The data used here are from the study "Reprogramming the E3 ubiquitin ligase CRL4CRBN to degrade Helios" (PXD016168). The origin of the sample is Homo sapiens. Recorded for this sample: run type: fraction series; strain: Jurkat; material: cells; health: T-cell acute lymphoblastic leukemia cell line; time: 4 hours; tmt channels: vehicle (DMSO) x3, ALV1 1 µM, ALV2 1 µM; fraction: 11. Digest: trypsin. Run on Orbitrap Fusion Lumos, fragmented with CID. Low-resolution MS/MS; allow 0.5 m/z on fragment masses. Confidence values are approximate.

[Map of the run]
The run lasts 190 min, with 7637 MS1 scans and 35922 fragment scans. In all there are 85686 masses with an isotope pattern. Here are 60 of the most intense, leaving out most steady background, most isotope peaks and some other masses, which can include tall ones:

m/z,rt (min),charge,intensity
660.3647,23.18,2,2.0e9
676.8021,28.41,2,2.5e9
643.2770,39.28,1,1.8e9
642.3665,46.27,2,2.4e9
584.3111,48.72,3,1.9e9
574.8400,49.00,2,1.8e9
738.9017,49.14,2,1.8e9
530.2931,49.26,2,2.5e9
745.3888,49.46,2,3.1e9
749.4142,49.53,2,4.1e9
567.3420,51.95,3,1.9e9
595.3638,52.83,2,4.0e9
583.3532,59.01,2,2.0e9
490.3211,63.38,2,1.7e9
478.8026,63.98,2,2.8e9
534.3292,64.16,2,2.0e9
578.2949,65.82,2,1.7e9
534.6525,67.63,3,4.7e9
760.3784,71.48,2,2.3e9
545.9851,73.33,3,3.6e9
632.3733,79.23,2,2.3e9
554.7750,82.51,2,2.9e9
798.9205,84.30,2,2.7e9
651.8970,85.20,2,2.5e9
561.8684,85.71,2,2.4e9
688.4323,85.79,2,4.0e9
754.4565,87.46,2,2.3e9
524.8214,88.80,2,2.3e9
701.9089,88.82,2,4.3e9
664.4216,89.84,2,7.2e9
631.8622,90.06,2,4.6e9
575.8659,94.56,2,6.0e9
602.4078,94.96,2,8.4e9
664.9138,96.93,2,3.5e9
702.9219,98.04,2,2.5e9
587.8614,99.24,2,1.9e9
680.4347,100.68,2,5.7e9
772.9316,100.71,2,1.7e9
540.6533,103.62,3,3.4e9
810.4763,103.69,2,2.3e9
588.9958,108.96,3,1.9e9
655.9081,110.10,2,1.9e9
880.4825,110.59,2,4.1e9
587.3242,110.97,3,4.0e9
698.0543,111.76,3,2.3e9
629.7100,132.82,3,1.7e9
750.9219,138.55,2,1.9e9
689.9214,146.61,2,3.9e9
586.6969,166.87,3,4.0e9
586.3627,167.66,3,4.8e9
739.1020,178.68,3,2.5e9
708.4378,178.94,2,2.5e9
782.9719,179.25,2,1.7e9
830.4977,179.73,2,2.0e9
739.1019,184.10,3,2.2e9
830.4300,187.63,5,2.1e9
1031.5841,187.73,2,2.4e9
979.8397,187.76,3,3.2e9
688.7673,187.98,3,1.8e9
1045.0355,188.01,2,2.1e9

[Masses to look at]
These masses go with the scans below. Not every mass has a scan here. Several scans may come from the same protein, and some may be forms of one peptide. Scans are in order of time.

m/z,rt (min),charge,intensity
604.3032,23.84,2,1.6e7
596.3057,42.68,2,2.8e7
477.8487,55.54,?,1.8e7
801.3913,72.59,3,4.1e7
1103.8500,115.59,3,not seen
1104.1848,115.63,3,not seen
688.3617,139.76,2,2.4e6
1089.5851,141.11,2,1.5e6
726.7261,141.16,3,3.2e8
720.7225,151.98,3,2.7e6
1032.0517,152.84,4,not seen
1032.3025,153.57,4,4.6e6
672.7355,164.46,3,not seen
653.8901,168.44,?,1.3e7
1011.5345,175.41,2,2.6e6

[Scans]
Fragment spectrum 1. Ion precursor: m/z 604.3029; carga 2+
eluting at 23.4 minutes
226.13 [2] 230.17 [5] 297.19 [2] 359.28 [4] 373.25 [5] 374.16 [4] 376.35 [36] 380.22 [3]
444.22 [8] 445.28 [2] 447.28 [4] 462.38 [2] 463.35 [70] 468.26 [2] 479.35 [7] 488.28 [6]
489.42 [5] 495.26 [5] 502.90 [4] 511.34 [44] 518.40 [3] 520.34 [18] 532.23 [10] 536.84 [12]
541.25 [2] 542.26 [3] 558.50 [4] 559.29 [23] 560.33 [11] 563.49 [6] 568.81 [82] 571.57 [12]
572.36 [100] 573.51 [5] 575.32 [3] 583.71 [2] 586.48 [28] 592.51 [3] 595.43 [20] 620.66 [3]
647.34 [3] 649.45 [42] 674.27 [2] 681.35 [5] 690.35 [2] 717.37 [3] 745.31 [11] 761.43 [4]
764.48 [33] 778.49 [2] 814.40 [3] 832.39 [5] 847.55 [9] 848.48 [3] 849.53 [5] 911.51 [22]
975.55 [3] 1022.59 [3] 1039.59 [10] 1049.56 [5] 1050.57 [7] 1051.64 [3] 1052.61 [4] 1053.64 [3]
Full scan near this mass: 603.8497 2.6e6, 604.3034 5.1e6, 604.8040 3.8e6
Match: APQM(ox)DWSK(tmt)
Assignment confidence: 0.99
Peak assignments: b(3) 297.19, y(1)-NH3 359.28, y(1) 376.35, b(4) 444.22, y(2) 463.35, y(6)-H2O^2 511.34, y(6)^2 520.34, b(5)-H2O 541.25, b(5)-NH3 542.26, b(5) 559.29, b(5)+i 560.33, y(7)^2 568.81, precursor-H2O^2 595.43, y(3) 649.45, a(6) 717.37, b(6) 745.31, y(4) 764.48, b(7)-H2O 814.40, b(7) 832.39, y(5) 911.51, y(6)-NH3 1022.59, y(6) 1039.59

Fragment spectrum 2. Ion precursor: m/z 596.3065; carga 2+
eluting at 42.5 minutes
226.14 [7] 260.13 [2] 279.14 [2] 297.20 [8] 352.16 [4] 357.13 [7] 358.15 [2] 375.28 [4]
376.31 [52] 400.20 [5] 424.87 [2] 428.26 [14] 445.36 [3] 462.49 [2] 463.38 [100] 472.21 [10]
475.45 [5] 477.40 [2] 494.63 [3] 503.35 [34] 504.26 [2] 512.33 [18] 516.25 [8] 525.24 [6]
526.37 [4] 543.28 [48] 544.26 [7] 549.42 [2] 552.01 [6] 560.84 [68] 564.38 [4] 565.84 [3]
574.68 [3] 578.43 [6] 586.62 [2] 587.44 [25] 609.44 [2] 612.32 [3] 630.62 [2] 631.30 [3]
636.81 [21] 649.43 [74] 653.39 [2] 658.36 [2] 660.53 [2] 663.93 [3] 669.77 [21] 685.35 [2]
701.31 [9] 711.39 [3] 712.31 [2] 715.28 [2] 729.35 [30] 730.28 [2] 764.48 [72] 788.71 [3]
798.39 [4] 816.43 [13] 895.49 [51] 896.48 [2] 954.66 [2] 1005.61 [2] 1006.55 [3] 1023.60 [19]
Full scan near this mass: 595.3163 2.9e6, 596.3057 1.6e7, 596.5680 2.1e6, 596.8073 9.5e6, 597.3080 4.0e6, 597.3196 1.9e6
Against scan 1, this peptide measures about 15.99 Da lighter. Shared peaks include that scan's b(3), y(1), y(2), y(3) and y(4). Moved by the same mass: that scan's b(4) to 428.26, b(5) to 543.28, b(6) to 729.35, b(7) to 816.43, y(5) to 895.49.
Match: APQMDWSK(tmt)
Assignment confidence: 0.99
Peak assignments: b(3)-H2O 279.14, b(3) 297.20, y(1) 376.31, b(4) 428.26, y(2)-H2O 445.36, y(2) 463.38, y(6)-H2O^2 503.35, y(6)^2 512.33, b(5)-H2O 525.24, b(5) 543.28, b(5)+i 544.26, y(7)^2 560.84, precursor-H2O^2 587.44, y(3) 649.43, a(6) 701.31, b(6)-H2O 711.39, b(6) 729.35, b(6)+i 730.28, y(4) 764.48, b(7)-H2O 798.39, b(7) 816.43, y(5) 895.49, y(5)+i 896.48, y(6)-NH3 1006.55, y(6) 1023.60

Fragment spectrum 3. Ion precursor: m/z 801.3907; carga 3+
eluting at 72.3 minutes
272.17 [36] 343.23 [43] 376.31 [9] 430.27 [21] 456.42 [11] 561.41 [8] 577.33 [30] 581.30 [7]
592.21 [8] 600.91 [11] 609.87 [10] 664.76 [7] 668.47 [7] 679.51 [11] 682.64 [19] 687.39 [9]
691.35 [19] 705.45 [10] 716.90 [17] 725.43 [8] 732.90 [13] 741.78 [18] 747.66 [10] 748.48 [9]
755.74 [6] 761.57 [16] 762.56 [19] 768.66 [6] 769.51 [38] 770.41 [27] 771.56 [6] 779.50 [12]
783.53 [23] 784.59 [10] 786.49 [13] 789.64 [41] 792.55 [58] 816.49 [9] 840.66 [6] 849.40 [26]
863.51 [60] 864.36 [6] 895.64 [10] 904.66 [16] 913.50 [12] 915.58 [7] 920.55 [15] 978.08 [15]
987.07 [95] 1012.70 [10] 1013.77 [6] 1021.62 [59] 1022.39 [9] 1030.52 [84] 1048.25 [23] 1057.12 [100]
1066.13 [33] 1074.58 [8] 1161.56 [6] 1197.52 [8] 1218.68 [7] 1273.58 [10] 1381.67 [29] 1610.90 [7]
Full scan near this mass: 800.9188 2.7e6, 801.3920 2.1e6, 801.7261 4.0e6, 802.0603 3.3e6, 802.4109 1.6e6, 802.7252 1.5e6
Match: (tmt)-PSFSNTPNSGYTQSQFSAPR
Assignment confidence: 0.98
Peak assignments: y(2) 272.17, y(3) 343.23, y(4) 430.27, b(3) 561.41, y(5) 577.33, b(9)^2 581.30, b(10)-H2O^2 600.91, b(10)^2 609.87, y(12)^2 664.76, b(11)-H2O^2 682.64, y(6)-H2O 687.39, b(11)^2 691.35, y(6) 705.45, b(12)-H2O^2 732.90, b(12)^2 741.78, y(14)-H2O^2 761.57, b(5) 762.56, y(7) 792.55, b(14)-H2O^2 840.66, b(14)^2 849.40, b(6) 863.51, b(6)+i 864.36, b(15)-H2O^2 904.66, b(15)^2 913.50, y(8) 920.55, b(16)-H2O^2 978.08, b(16)^2 987.07, y(9) 1021.62, b(17)^2 1030.52, b(18)-H2O^2 1057.12, b(18)^2 1066.13, b(8) 1074.58, b(9) 1161.56, b(10) 1218.68, b(11) 1381.67, b(13) 1610.90

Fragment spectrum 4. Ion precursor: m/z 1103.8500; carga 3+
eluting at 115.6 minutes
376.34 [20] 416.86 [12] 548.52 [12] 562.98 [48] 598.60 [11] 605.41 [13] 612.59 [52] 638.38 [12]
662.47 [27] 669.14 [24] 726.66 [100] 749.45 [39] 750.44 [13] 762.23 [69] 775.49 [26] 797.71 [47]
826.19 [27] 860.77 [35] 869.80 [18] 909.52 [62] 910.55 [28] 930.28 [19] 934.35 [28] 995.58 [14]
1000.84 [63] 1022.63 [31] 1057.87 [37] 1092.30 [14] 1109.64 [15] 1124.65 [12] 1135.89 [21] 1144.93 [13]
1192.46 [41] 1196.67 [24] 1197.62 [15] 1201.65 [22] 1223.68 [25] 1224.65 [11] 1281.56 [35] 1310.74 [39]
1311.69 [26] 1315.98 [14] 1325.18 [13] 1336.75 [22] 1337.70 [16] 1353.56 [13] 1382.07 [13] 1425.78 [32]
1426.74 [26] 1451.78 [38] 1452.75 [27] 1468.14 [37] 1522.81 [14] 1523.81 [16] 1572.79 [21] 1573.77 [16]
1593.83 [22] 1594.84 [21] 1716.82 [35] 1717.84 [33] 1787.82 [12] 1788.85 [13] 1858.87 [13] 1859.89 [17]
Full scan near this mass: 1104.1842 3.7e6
Match: (tmt)-TYSGHGYEVLDAAGSFDNSSLC(cam)SGGGDK(tmt)
Assignment confidence: 0.99
Peak assignments: y(1) 376.34, b(6)^2 416.86, y(3) 548.52, b(8)^2 562.98, y(4) 605.41, b(9)^2 612.59, b(4) 638.38, y(5) 662.47, b(10)^2 669.14, b(11)^2 726.66, y(6) 749.45, y(6)+i 750.44, b(12)^2 762.23, b(5) 775.49, b(13)^2 797.71, b(14)^2 826.19, b(15)-H2O^2 860.77, b(15)^2 869.80, y(7) 909.52, y(7)+i 910.55, y(17)^2 930.28, b(7) 995.58, b(17)^2 1000.84, y(8) 1022.63, b(18)^2 1057.87, b(19)-H2O^2 1092.30, y(9) 1109.64, b(8) 1124.65, b(20)^2 1144.93, y(10) 1196.67, y(10)+i 1197.62, b(9) 1223.68, b(9)+i 1224.65, b(22)^2 1281.56, y(11) 1310.74, y(11)+i 1311.69, b(10) or y(24)^2 1336.75, b(24)^2 1353.56, b(25)^2 1382.07, y(12) 1425.78, y(12)+i 1426.74, b(11) 1451.78, b(11)+i 1452.75, b(12) 1522.81, b(12)+i 1523.81, y(13) 1572.79, y(13)+i 1573.77, b(13) 1593.83, b(13)+i 1594.84, y(15) 1716.82, y(15)+i 1717.84, y(16) 1787.82, y(16)+i 1788.85, y(17) 1858.87, y(17)+i 1859.89

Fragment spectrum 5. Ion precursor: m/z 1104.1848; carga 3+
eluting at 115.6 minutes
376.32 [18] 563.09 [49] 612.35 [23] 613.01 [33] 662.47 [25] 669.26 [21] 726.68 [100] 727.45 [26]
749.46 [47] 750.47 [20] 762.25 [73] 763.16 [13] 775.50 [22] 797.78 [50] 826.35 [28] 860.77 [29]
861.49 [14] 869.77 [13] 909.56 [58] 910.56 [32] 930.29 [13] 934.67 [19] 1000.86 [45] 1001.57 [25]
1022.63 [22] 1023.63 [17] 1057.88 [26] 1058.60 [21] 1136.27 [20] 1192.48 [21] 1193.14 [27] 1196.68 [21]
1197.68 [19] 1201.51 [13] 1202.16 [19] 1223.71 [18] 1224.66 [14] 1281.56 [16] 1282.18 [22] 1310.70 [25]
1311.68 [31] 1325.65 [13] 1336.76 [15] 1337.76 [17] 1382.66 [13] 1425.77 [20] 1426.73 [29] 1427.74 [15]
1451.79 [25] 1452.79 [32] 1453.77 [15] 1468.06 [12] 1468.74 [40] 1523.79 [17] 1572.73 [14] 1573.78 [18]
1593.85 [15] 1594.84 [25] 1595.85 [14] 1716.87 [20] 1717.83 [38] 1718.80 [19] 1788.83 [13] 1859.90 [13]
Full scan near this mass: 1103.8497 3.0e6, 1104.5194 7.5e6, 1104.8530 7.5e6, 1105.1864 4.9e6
Match: (tmt)-TYSGHGYEVLDAAGSFDN(deam)SSLC(cam)SGGGDK(tmt)
Assignment confidence: 0.50
Not ruled out: (tmt)-TYSGHGYEVLDAAGSFDNSSLC(cam)SGGGDK(tmt) isolated at M+1, 0.40
The extra dalton could be deamidation or an isotope peak.
Peak assignments (top candidate): y(1) 376.32, b(8)^2 563.09, b(9)^2 612.35, y(5) 662.47, b(10)^2 669.26, b(11)^2 726.68, y(6) 749.46, y(6)+i 750.47, b(12)^2 762.25, b(5) 775.50, b(13)^2 797.78, b(14)^2 826.35, b(15)^2 869.77, y(7) 909.56, y(7)+i 910.56, b(17)^2 1000.86, y(8) 1022.63, y(8)+i 1023.63, b(20)-H2O^2 1136.27, y(10) 1196.68, y(10)+i 1197.68, b(21)^2 1201.51, b(9) 1223.71, b(9)+i 1224.66, b(22)^2 1281.56, y(11) 1311.68, b(10) 1336.76, y(12) 1426.73, y(12)+i 1427.74, b(11) 1451.79, y(13) 1573.78, b(13) 1593.85, y(15) 1717.83, y(15)+i 1718.80, y(16) 1788.83, y(17) 1859.90

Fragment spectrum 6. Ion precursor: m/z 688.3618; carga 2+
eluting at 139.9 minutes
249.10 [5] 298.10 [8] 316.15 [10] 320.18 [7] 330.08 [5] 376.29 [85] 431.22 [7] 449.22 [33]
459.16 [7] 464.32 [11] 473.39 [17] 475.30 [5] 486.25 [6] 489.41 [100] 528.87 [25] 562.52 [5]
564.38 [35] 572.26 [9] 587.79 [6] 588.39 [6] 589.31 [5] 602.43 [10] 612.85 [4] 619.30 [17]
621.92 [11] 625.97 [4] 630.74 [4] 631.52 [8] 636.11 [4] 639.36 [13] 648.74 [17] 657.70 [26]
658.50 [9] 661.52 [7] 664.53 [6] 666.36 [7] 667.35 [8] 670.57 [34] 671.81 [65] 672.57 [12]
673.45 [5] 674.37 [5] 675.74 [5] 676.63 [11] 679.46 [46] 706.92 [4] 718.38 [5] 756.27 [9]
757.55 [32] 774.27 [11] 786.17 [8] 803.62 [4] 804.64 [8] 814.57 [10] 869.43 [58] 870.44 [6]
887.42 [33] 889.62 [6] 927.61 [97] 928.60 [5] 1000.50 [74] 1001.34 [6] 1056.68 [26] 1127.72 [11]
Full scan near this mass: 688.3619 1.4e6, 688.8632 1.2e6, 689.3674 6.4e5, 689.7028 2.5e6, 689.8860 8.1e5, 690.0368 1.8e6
Match: (tmt)-ILDSVGIEADD
Assignment confidence: 0.99
Peak assignments: y(2) 249.10, y(3) 320.18, y(4)-H2O 431.22, y(4) 449.22, y(6) 619.30, b(4) 658.50, precursor-H2O^2 679.46, y(7) 718.38, b(5) 757.55, b(6) 814.57, b(7) 927.61, b(7)+i 928.60, b(8) 1056.68, b(9) 1127.72

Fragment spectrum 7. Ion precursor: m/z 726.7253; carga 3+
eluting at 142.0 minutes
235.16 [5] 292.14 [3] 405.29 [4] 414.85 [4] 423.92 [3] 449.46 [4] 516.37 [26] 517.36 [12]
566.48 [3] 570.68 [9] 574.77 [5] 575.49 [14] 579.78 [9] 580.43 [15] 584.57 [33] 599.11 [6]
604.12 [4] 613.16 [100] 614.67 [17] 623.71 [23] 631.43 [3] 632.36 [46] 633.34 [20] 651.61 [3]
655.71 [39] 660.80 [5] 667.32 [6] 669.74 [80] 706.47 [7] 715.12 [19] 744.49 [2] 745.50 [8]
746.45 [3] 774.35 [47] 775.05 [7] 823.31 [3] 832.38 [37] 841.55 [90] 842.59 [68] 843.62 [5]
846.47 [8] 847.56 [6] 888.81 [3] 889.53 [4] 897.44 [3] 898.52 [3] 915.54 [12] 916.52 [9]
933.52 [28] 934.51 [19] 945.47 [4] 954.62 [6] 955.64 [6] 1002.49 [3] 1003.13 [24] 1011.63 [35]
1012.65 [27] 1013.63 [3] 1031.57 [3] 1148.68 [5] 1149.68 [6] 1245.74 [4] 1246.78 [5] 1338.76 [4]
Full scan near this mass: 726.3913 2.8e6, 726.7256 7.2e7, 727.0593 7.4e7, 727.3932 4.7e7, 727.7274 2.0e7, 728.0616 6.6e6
Match: (tmt)-GTEDITSPHGIPLDLLDR
Assignment confidence: 0.99
Peak assignments: y(4) 516.37, y(10)^2 574.77, b(9)^2 584.57, b(10)^2 613.16, y(11)-H2O^2 614.67, y(11)^2 623.71, y(5) 631.43, b(4) 632.36, b(4)+i 633.34, b(11)^2 669.74, y(6) 744.49, b(5) 745.50, b(5)+i 746.45, b(13)^2 or y(14)^2 774.35, b(14)^2 832.38, y(7) 841.55, b(6) 846.47, b(7)-H2O 915.54, b(7) 933.52, b(7)+i 934.51, y(8) 954.62, y(9) 1011.63, y(9)+i 1012.65, y(10) 1148.68, b(9)-H2O 1149.68, y(11) 1245.74

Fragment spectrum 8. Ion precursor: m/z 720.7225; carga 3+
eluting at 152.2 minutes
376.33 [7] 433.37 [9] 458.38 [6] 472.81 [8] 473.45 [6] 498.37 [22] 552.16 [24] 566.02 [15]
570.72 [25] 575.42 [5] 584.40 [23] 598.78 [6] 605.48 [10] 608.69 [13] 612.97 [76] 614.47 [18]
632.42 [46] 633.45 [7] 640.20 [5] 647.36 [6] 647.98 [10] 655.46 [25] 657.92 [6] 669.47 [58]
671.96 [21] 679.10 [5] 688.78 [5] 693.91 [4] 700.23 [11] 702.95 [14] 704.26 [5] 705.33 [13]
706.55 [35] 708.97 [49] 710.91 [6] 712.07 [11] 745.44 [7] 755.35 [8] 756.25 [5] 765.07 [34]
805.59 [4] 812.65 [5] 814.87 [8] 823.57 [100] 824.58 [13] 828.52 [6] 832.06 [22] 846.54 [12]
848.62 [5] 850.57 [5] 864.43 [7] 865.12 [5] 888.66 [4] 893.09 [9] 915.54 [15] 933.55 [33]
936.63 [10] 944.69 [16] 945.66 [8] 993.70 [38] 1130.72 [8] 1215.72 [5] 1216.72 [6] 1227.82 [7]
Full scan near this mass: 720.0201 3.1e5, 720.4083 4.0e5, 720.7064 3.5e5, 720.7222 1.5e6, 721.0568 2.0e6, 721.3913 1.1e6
Against scan 7, this peptide measures about 18.01 Da lighter. The peaks in common include scan 7's b(4), b(5), b(6), b(7), b(9)^2, b(10)^2, b(11)^2 and b(14)^2. Shifted by that mass, divided by the ion's charge: that scan's y(4) to 498.37, y(7) to 823.57, y(8) to 936.63, y(10) to 1130.72, y(10)^2 to 566.02.
Match: (tmt)-GTEDITSPHGIPLDLLD(-h2o)R
Assignment confidence: 0.85
Peak assignments: y(13)^3 472.81, y(4) 498.37, y(10)^2 566.02, b(9)-H2O^2 575.42, b(9)^2 584.40, y(11)-H2O^2 605.48, b(10)^2 612.97, y(11)^2 or b(4)-H2O 614.47, b(4) 632.42, b(4)+i 633.45, y(12)^2 657.92, b(11)^2 669.47, b(5) 745.44, y(14)^2 765.07, y(7)-H2O 805.59, y(7) 823.57, y(7)+i 824.58, b(6)-H2O 828.52, b(14)^2 832.06, b(6) 846.54, b(15)^2 888.66, b(7)-H2O 915.54, b(7) 933.55, y(8) 936.63, y(9) or b(17)^2 993.70, y(10) 1130.72, y(11) 1227.82

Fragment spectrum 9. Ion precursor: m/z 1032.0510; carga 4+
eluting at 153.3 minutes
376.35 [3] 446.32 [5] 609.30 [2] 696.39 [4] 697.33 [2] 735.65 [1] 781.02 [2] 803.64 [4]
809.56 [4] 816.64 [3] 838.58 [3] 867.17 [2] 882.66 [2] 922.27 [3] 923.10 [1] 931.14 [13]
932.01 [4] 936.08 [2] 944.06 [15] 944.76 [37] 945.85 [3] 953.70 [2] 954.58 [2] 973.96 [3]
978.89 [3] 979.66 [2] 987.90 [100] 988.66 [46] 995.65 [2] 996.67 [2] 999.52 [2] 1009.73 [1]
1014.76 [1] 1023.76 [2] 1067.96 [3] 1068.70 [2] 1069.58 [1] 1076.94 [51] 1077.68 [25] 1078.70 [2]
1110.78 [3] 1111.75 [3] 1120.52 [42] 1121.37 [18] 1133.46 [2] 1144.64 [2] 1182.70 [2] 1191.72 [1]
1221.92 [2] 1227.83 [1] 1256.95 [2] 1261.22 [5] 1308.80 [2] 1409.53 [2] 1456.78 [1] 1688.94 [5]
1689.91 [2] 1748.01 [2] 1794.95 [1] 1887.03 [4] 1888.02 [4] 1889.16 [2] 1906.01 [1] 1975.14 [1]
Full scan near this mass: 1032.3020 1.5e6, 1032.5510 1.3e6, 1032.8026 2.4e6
Match: (tmt)-TAVVQTTPPHDLAATQIPPAPPSPSIQGQSVLSYSPSR
Assignment confidence: 0.90
Peak assignments: y(4) 446.32, y(5) 609.30, y(6) 696.39, y(6)+i 697.33, y(15)^2 803.64, y(7) 809.56, b(14)^2 816.64, b(15)^2 867.17, b(16)^2 931.14, y(18)^2 944.06, b(17)^2 987.90, y(9) 995.65, y(21)^2 1076.94, b(20)^2 1120.52, y(18) 1887.03, y(18)+i 1888.02

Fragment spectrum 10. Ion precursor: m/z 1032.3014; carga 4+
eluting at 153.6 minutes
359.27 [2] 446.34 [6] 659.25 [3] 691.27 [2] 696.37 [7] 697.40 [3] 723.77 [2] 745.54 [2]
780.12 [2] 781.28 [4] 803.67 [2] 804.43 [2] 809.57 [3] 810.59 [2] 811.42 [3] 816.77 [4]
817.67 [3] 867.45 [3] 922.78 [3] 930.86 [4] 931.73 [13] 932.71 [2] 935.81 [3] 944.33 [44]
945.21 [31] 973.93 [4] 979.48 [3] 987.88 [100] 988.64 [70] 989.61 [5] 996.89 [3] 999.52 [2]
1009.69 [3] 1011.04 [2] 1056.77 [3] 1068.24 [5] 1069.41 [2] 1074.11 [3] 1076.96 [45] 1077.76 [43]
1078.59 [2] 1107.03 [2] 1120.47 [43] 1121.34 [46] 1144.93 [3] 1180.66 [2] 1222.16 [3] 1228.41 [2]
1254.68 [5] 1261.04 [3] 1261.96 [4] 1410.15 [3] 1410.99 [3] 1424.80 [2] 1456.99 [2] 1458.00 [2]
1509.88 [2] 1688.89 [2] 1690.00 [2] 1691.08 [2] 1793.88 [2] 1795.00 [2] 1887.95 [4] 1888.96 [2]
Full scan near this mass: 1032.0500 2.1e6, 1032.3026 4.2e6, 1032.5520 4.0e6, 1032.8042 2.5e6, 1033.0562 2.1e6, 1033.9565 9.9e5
Match: (tmt)-TAVVQTTPPHDLAATQIPPAPPSPSIQGQSVLSYSPSR isolated at M+1
Assignment confidence: 0.50
Not ruled out: (tmt)-TAVVQTTPPHDLAATQ(deam)IPPAPPSPSIQGQSVLSYSPSR, 0.10; (tmt)-TAVVQ(deam)TTPPHDLAATQIPPAPPSPSIQGQSVLSYSPSR, 0.10
Peak assignments (top candidate): y(4) 446.34, y(6) 696.37, y(6)+i 697.40, b(12)^2 745.54, b(13)^2 781.28, y(7) 809.57, b(14)^2 816.77, b(7) 930.86, y(18)^2 944.33, b(17)^2 987.88, b(8)-H2O 1009.69, y(21)^2 1076.96, b(20)^2 1120.47, y(11) 1180.66, b(23)^2 1261.04, b(10) 1261.96

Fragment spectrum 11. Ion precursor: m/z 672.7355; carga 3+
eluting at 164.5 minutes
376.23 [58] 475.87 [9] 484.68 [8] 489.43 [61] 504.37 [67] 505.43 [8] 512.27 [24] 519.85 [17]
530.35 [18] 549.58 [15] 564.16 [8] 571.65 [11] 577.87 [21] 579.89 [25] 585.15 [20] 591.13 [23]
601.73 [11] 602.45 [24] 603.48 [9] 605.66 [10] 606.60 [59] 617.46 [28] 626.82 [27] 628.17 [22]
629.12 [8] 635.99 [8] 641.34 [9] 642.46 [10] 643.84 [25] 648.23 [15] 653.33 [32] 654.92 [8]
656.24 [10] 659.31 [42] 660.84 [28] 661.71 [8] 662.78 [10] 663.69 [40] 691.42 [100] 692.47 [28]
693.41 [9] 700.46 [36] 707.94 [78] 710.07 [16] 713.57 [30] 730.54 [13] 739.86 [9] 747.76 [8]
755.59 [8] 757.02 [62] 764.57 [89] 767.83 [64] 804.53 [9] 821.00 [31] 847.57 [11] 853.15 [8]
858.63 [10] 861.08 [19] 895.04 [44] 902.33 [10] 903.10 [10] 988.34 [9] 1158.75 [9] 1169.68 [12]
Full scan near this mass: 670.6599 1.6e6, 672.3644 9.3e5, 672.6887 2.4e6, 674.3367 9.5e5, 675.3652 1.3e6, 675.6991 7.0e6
Match: (tmt)-SYHLSELVQQILK(tmt)
Assignment confidence: 0.99
Peak assignments: y(1) 376.23, y(2) 489.43, b(7)^2 530.35, b(8)^2 579.89, y(3) 602.45, y(3)+i 603.48, b(3) 617.46, b(9)^2 or y(9)^2 643.84, y(10)^2 700.46, b(10)^2 707.94, y(4) 730.54, b(11)-H2O^2 755.59, b(11)^2 764.57, b(12)^2 821.00, y(5) 858.63, b(8) 1158.75

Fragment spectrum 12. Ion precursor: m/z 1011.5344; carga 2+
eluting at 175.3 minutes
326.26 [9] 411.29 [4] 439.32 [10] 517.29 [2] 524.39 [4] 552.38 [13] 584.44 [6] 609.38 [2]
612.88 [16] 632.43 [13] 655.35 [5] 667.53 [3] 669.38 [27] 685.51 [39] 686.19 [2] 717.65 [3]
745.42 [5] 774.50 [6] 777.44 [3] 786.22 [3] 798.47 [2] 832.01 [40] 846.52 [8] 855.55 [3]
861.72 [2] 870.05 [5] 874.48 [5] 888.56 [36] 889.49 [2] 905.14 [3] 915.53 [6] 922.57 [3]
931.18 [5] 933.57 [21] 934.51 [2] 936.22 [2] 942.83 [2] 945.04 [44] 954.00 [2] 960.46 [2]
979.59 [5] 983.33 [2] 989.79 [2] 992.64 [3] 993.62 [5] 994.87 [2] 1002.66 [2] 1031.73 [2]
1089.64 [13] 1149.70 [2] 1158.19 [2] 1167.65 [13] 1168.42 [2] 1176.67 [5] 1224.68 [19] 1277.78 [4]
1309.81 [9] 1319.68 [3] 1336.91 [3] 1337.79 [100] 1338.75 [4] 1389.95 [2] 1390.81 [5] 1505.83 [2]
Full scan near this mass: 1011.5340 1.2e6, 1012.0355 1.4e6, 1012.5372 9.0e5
Relative to scan 7, the neutral mass is about 156.10 Da lighter. Shared peaks include scan 7's b(4), b(5), b(6), b(7), b(10)^2, b(11)^2 and b(14)^2. Moved by the same mass: that scan's y(7) to 685.51 (y(6) here), y(8) to 798.47 (y(7) here), y(9) to 855.55 (y(8) here), y(10) to 992.64 (y(9) here), y(11) to 1089.64 (y(10) here).
Match: (tmt)-GTEDITSPHGIPLDLLD
Assignment confidence: 0.99
Peak assignments: b(3) 517.29, b(10)^2 612.88, b(4) 632.43, y(6)-H2O 667.53, b(11)^2 669.38, y(6) 685.51, b(5) 745.42, y(7) 798.47, b(14)^2 832.01, b(6) 846.52, y(8) 855.55, b(15)^2 888.56, b(7)-H2O 915.53, b(7) 933.57, b(7)+i 934.51, b(16)^2 945.04, y(9) 992.64, y(10) 1089.64, b(9)-H2O 1149.70, b(9) 1167.65, y(11) 1176.67, b(10) 1224.68, y(12) 1277.78, a(11) 1309.81, b(11)-H2O 1319.68, b(11) 1337.79, b(11)+i 1338.75, y(13) 1390.81, y(14) 1505.83

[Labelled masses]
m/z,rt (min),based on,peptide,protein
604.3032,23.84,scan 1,APQM(ox)DWSK(tmt),NHERF1
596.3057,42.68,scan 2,APQMDWSK(tmt),NHERF1
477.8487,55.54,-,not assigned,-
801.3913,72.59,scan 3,(tmt)-PSFSNTPNSGYTQSQFSAPR,CAPRIN1
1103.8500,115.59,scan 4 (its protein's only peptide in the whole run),(tmt)-TYSGHGYEVLDAAGSFDNSSLC(cam)SGGGDK(tmt),WDR83 (rests on one peptide)
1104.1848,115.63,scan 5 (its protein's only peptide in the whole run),(tmt)-TYSGHGYEVLDAAGSFDN(deam)SSLC(cam)SGGGDK(tmt) (uncertain),WDR83 (rests on one peptide)
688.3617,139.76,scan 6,(tmt)-ILDSVGIEADD,RPLP2
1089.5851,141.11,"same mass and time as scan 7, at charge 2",(tmt)-GTEDITSPHGIPLDLLDR,RUVBL1
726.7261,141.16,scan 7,(tmt)-GTEDITSPHGIPLDLLDR,RUVBL1
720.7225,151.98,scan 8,(tmt)-GTEDITSPHGIPLDLLD(-h2o)R,RUVBL1
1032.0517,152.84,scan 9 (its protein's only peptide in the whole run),(tmt)-TAVVQTTPPHDLAATQIPPAPPSPSIQGQSVLSYSPSR,TMEM209 (rests on one peptide)
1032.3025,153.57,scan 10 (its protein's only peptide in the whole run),(tmt)-TAVVQTTPPHDLAATQIPPAPPSPSIQGQSVLSYSPSR isolated at M+1 (uncertain),"TMEM209, if the peptide is right (rests on one peptide)"
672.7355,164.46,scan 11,(tmt)-SYHLSELVQQILK(tmt),POLA1
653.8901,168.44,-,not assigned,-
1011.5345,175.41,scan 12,(tmt)-GTEDITSPHGIPLDLLD,RUVBL1

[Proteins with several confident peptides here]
- Scans 7, 8 and 12: 2 peptides of RuvB-like 1 (RUVBL1, Q9Y265). These scans cover residues 340-357 of its 456 residues.